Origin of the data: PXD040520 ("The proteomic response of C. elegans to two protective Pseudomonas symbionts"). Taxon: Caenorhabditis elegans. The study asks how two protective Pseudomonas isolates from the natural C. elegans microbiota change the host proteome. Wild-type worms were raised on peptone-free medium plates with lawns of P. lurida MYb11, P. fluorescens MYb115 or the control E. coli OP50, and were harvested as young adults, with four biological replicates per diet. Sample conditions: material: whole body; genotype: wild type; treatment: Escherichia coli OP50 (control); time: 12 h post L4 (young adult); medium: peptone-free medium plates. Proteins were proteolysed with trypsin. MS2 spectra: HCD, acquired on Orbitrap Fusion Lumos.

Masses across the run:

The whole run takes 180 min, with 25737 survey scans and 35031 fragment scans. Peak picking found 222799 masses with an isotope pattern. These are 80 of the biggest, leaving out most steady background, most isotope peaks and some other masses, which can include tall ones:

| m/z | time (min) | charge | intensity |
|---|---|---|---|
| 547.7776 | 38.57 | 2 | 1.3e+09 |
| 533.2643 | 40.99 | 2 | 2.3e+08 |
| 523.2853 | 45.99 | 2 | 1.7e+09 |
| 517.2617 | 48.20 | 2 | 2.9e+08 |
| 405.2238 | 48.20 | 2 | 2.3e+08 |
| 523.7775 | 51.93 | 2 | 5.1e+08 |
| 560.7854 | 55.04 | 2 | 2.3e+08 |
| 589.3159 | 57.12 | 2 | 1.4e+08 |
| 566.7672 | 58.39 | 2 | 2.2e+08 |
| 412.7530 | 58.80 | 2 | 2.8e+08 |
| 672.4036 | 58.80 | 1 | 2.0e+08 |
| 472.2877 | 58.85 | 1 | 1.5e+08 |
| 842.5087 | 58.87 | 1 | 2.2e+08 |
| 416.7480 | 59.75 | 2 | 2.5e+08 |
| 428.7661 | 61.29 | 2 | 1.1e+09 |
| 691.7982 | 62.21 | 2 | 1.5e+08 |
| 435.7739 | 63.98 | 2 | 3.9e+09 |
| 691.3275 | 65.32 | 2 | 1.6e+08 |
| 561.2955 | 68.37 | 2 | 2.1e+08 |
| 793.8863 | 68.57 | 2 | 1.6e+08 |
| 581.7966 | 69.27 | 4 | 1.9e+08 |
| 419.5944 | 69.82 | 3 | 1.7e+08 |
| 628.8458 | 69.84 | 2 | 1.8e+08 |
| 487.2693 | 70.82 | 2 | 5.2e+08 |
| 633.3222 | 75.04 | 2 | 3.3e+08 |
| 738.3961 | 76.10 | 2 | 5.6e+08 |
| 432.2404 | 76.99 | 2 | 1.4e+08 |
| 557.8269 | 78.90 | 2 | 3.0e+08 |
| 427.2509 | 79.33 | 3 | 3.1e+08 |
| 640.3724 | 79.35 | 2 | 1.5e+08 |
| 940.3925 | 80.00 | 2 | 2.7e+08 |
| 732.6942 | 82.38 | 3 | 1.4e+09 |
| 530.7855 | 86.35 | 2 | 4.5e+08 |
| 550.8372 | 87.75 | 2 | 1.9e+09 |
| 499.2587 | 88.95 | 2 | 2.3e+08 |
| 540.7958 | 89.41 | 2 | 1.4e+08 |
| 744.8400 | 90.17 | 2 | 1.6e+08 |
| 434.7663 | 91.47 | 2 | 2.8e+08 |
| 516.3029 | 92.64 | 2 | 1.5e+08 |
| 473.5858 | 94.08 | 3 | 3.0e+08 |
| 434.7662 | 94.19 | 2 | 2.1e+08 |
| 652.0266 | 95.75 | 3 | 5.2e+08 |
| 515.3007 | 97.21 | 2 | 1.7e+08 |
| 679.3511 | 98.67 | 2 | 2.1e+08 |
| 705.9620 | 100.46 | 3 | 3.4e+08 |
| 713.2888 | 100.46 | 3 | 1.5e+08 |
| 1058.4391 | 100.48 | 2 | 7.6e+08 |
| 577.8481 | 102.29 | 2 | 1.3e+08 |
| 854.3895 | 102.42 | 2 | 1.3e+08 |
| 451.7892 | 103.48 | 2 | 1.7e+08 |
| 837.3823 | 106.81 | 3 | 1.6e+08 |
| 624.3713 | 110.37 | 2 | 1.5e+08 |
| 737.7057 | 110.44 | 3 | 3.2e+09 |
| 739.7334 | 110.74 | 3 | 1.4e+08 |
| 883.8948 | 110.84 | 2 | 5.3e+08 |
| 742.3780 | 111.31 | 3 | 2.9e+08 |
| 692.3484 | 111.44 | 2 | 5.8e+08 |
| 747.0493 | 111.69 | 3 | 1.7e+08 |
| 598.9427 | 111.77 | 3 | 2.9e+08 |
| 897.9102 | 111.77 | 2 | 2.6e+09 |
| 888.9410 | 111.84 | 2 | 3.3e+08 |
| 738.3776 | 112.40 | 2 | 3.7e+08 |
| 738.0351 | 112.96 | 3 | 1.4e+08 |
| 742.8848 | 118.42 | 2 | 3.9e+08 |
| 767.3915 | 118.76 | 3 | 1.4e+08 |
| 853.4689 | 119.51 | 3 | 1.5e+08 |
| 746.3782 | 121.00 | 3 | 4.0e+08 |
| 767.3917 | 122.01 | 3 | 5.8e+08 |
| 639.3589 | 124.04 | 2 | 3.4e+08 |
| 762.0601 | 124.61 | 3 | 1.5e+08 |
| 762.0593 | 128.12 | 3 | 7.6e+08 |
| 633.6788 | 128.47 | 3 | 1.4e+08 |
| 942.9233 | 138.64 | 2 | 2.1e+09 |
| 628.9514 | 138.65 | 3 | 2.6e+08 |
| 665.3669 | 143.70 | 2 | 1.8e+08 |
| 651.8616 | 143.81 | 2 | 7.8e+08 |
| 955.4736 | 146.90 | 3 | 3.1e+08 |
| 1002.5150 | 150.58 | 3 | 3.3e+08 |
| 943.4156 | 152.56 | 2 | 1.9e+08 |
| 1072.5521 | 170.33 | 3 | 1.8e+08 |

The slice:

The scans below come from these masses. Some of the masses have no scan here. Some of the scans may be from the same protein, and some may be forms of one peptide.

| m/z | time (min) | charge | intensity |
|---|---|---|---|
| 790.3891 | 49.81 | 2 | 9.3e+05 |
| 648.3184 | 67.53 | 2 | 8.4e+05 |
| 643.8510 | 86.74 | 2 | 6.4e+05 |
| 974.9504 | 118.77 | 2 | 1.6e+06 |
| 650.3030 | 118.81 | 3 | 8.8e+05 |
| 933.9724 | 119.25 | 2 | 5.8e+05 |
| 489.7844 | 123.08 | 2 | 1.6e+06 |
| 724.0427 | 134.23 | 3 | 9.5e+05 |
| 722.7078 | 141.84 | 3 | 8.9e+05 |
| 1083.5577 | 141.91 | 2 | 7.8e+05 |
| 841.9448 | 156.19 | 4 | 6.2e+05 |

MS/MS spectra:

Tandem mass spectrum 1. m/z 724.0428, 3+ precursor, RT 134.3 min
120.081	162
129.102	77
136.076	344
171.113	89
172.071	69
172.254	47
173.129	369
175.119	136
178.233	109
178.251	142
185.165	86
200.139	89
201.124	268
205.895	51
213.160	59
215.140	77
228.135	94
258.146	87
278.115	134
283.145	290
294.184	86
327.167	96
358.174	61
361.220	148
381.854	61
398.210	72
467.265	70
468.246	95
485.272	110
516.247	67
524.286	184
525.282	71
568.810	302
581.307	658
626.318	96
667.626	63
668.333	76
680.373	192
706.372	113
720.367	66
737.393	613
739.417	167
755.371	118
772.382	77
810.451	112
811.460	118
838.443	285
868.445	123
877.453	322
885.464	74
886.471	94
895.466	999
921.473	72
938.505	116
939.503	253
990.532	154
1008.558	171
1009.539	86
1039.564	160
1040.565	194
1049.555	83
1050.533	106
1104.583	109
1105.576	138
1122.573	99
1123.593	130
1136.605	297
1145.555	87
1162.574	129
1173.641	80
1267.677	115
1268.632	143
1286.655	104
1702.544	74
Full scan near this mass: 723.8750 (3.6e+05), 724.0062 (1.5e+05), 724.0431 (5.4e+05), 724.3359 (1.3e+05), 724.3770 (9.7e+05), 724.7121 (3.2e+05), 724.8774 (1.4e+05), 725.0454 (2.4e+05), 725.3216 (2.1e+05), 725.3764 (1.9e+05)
Match: TVGNIGTEIYNLGTGVGYSVR
Confidence in the match: 99%
Explained peaks: {"Y immonium": 136.076, "int. IG": 171.113, "int. GN": 172.071, "a2": 173.129, "y1": 175.119, "int. NI-CO": 200.139, "b2": 201.124, "int. NI": 228.135, "b3": 258.146, "int. YN": 278.115, "y3": 361.220, "b5-H2O": 467.265, "b5-NH3": 468.246, "b5": 485.272, "y4": 524.286, "y5": 581.307, "b7-NH3": 626.318, "y6": 680.373, "y7-NH3": 720.367, "y7": 737.393, "b8": 772.382, "y8": 838.443, "b9-NH3": 868.445, "y9-H2O": 877.453, "b9": 885.464, "y9": 895.466, "y10-H2O": 990.532, "y10": 1008.558, "y11-H2O": 1104.583, "y11-NH3": 1105.576, "b11-NH3": 1145.555, "b11": 1162.574, "y12-NH3": 1268.632}

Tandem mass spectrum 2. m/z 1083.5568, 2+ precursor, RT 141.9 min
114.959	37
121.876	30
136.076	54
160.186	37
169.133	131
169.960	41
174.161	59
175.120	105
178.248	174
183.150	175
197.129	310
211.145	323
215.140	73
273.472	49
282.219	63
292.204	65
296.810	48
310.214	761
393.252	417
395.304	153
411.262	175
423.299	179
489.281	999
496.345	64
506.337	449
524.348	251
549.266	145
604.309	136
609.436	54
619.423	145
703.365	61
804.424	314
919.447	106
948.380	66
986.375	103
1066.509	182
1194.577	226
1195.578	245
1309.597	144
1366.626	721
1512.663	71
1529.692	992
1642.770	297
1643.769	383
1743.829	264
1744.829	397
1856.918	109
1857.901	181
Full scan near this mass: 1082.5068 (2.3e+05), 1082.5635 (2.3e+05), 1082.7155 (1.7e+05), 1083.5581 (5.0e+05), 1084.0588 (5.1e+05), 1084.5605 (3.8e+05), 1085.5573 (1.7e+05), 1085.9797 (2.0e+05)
Match: LPVLTIYGDQFDTVDGTGVR
Confidence in the match: 99%
Explained peaks: {"Y immonium": 136.076, "int. PV-CO": 169.133, "y1": 175.120, "a2": 183.150, "int. PV": 197.129, "b2": 211.145, "int. LT": 215.140, "a3": 282.219, "b3-H2O": 292.204, "b3": 310.214, "a4": 395.304, "int. PVLT": 411.262, "b4": 423.299, "y5": 489.281, "b5-H2O": 506.337, "b5": 524.348, "y6": 604.309, "b6-H2O": 619.423, "y7": 703.365, "y8": 804.424, "y9": 919.447, "y10": 1066.509, "y11": 1194.577, "y11 iso1": 1195.578, "y12": 1309.597, "y13": 1366.626, "y14-NH3": 1512.663, "y14": 1529.692, "y15": 1642.770, "y15 iso1": 1643.769, "y16": 1743.829, "y16 iso1": 1744.829, "y17": 1856.918}

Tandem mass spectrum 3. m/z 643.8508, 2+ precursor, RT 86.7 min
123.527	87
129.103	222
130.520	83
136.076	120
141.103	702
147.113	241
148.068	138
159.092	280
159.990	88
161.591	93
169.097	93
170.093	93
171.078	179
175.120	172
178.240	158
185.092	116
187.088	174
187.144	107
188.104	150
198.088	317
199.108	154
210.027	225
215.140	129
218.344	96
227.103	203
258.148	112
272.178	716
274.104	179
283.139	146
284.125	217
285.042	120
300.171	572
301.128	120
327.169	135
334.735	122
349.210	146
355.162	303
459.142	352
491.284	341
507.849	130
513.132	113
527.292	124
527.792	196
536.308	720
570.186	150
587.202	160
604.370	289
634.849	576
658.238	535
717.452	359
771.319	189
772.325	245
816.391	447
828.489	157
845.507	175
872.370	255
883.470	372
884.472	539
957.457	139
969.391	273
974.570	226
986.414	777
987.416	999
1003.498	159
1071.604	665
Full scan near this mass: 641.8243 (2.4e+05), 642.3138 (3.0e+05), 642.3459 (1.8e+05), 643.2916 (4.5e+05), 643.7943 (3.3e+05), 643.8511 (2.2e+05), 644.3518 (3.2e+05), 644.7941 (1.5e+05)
Match: QSPEQLLAATTK
Confidence in the match: 99%
Explained peaks: {"y1-H2O": 129.103, "y1": 147.113, "a2": 188.104, "b2-H2O": 198.088, "y3": 349.210, "int. PEQ": 355.162, "y5": 491.284, "y10-NH3^2": 527.792, "y10^2": 536.308, "y6": 604.370, "precursor-H2O^2": 634.849, "y7": 717.452, "y8-NH3": 828.489, "y8": 845.507, "y10": 1071.604}

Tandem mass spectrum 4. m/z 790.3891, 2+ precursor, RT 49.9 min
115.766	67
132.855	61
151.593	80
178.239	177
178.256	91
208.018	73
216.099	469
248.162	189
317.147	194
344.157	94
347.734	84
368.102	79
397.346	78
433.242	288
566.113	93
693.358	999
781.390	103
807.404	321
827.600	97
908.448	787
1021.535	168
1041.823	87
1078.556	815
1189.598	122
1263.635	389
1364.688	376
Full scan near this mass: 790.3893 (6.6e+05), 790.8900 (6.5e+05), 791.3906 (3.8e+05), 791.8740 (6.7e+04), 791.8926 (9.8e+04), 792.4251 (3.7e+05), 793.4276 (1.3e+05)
Match: SQTGQGITNPYGQTK
Confidence in the match: 99%
Explained peaks: {"b2": 216.099, "y2": 248.162, "b3": 317.147, "int. TGQG": 344.157, "y4": 433.242, "y6": 693.358, "precursor-H2O^2": 781.390, "y7": 807.404, "y8": 908.448, "y9": 1021.535, "y10": 1078.556, "y11-NH3": 1189.598, "y12": 1263.635, "y13": 1364.688}

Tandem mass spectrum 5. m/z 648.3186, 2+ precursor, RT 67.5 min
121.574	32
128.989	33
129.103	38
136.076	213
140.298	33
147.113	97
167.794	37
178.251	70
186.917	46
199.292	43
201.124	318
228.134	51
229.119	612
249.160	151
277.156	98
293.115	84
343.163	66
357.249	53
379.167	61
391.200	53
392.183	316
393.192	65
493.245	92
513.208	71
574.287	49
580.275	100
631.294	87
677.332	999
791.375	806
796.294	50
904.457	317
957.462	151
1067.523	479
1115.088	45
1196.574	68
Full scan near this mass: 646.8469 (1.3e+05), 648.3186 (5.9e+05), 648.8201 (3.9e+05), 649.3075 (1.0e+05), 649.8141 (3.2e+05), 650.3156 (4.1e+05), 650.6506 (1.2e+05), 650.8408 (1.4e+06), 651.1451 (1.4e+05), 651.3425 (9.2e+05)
Match: VEYLNPSC(cam)SVK
Confidence in the match: 99%
Explained peaks: {"y1-H2O": 129.103, "Y immonium": 136.076, "y1": 147.113, "a2": 201.124, "int. LN": 228.134, "b2": 229.119, "int. YL-CO": 249.160, "int. YL": 277.156, "int. EY": 293.115, "int. YLN": 391.200, "b3": 392.183, "y4": 493.245, "y5": 580.275, "y6": 677.332, "y7": 791.375, "y8": 904.457, "y9": 1067.523, "y10": 1196.574}

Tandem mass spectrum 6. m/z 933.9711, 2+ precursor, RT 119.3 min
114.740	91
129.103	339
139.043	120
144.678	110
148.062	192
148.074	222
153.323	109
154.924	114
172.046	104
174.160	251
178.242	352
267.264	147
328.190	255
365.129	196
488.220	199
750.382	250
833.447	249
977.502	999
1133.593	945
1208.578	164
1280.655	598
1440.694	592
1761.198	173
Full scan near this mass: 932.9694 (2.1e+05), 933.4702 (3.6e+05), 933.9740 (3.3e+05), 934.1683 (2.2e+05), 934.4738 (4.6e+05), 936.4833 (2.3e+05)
Match: VDIVC(cam)FGVGSSGTVTGVGR
Confidence in the match: 90%
Explained peaks: {"b3": 328.190, "int. C(cam)FG": 365.129, "int. DIVC(cam)": 488.220, "y9": 833.447, "y11": 977.502, "y13": 1133.593, "y14": 1280.655, "y15": 1440.694}

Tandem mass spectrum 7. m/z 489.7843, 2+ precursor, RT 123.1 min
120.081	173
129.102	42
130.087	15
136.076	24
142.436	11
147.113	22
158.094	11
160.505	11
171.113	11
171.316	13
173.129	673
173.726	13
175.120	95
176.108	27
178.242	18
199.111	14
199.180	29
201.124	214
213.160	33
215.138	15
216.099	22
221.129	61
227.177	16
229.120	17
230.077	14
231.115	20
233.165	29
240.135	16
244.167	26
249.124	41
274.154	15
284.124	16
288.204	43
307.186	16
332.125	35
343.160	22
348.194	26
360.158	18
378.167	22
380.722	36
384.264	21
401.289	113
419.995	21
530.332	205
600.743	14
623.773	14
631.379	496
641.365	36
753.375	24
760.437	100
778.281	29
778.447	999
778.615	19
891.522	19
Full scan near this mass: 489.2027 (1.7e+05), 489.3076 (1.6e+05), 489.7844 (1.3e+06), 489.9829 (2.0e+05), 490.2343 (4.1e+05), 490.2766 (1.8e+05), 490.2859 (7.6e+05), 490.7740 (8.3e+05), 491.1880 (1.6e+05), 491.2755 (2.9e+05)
Match: SLFTEILR
Confidence in the match: 99%
Explained peaks: {"F immonium": 120.081, "y1-NH3": 158.094, "a2": 173.129, "y1": 175.120, "int. IL-CO": 199.180, "b2": 201.124, "int. FT-CO": 221.129, "int. IL": 227.177, "int. FT-H2O": 231.115, "int. FT": 249.124, "y2": 288.204, "y5-H2O^2": 307.186, "b3": 348.194, "int. FTE-H2O": 360.158, "int. FTE": 378.167, "y6-H2O^2": 380.722, "y3-NH3": 384.264, "y3": 401.289, "y4": 530.332, "y5": 631.379, "y6-H2O": 760.437, "y6": 778.447}

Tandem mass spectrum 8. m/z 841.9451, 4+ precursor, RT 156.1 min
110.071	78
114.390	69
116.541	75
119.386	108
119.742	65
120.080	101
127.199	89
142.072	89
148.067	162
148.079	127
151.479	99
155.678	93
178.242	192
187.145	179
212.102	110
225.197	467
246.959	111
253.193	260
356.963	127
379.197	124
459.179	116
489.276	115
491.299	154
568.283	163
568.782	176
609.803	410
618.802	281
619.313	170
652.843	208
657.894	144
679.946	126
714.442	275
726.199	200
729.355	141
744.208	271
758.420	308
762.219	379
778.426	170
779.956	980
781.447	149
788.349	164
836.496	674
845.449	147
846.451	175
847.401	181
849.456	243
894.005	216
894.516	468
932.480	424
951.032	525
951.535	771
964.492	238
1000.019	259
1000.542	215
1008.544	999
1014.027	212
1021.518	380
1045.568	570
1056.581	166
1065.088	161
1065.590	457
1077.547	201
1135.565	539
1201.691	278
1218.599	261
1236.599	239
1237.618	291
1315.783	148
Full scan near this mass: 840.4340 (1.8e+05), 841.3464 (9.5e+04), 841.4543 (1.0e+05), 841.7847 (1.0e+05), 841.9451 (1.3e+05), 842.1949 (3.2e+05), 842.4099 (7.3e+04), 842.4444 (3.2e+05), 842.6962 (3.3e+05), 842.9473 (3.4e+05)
Match: no confident match

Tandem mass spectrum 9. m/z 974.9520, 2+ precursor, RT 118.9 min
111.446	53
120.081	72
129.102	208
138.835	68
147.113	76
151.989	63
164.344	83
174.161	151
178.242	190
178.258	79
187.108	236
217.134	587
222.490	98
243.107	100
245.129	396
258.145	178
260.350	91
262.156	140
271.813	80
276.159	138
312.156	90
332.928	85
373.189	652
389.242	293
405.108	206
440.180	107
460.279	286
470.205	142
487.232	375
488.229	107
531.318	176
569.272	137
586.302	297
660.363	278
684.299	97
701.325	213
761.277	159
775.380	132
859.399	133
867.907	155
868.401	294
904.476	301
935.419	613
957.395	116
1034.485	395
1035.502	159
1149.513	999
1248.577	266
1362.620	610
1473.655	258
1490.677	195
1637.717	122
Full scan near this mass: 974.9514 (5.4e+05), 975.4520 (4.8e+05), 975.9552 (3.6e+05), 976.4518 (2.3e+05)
Match: DVPFQNVDVC(cam)DEAALEK
Confidence in the match: 99%
Explained peaks: {"F immonium": 120.081, "y1-H2O": 129.102, "y1": 147.113, "a2": 187.108, "int. PF-CO": 217.134, "int. QN": 243.107, "int. PF": 245.129, "y2-H2O": 258.145, "y2": 276.159, "b3": 312.156, "int. PFQ": 373.189, "y3": 389.242, "int. C(cam)DE": 405.108, "y4": 460.279, "int. PFQN": 487.232, "y5": 531.318, "b5-H2O": 569.272, "int. PFQNV": 586.302, "y6": 660.363, "b6-NH3": 684.299, "b6": 701.325, "y7": 775.380, "y15-NH3^2": 859.399, "y15^2": 867.907, "y15^2 iso1": 868.401, "y8": 935.419, "y9": 1034.485, "y10": 1149.513, "y11": 1248.577, "y12": 1362.620, "y13-NH3": 1473.655, "y13": 1490.677}

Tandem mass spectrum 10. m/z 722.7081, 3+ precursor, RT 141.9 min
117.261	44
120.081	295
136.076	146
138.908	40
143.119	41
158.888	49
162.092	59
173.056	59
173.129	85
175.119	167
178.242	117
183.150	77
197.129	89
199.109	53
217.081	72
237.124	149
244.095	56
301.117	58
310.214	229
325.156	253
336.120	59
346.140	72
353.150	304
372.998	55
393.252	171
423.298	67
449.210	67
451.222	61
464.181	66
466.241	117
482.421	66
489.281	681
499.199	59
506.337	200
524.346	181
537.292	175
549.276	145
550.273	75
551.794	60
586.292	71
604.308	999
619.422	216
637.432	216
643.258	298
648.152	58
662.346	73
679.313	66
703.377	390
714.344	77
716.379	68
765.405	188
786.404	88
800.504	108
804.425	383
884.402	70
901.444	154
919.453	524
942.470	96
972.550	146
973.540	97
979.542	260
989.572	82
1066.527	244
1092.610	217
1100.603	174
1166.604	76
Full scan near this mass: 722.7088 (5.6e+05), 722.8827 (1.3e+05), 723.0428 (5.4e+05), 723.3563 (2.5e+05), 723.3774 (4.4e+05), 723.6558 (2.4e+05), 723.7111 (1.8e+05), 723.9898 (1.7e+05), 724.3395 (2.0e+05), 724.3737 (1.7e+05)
Same neutral mass as scan 2, in a different charge state and at about the same time. The peaks in common include that scan's b5, y1, y5, y6, y7, y8, y9 and y10.
Match: LPVLTIYGDQFDTVDGTGVR
Confidence in the match: 99%
Explained peaks: {"F immonium": 120.081, "Y immonium": 136.076, "int. GD": 173.056, "y1": 175.119, "a2": 183.150, "int. PV": 197.129, "int. DT": 217.081, "int. DQ": 244.095, "int. GDQ": 301.117, "b3": 310.214, "int. YGD": 336.120, "b4": 423.298, "y9-H2O^2": 451.222, "int. YGDQ": 464.181, "y5": 489.281, "b5-H2O": 506.337, "b5": 524.346, "y6-H2O": 586.292, "y6": 604.308, "b6-H2O": 619.422, "b6": 637.432, "y7": 703.377, "y8": 804.425, "y9-H2O": 901.444, "y9": 919.453, "b9": 972.550, "y10": 1066.527, "b10": 1100.603}

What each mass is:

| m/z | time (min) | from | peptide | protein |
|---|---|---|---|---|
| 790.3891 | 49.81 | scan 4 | SQTGQGITNPYGQTK | gale-1 |
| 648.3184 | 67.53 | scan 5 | VEYLNPSC(cam)SVK | cysl-3 |
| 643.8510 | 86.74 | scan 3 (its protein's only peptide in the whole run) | QSPEQLLAATTK | myo-5 (rests on one peptide) |
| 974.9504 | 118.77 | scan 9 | DVPFQNVDVC(cam)DEAALEK | gale-1 |
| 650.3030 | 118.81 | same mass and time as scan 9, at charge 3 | DVPFQNVDVC(cam)DEAALEK | gale-1 |
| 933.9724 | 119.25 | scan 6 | VDIVC(cam)FGVGSSGTVTGVGR | cysl-3 |
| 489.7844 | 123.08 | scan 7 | SLFTEILR | cysl-3 |
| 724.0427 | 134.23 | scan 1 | TVGNIGTEIYNLGTGVGYSVR | gale-1 |
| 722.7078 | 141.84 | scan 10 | LPVLTIYGDQFDTVDGTGVR | gale-1 |
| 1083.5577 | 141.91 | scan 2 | LPVLTIYGDQFDTVDGTGVR | gale-1 |
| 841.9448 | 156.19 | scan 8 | no label | - |

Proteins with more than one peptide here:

- Scans 1, 2, 4, 9 and 10: 4 peptides of UDP-glucose 4-epimerase (gale-1, Q564Q1). These scans cover residues 59-75, 148-162, 221-240 and 261-281 of its 349 residues.
- Scans 5, 6 and 7: 3 peptides of Cysteine synthase 3 (cysl-3, O01592). These scans cover residues 37-47, 174-192 and 239-246 of its 337 residues.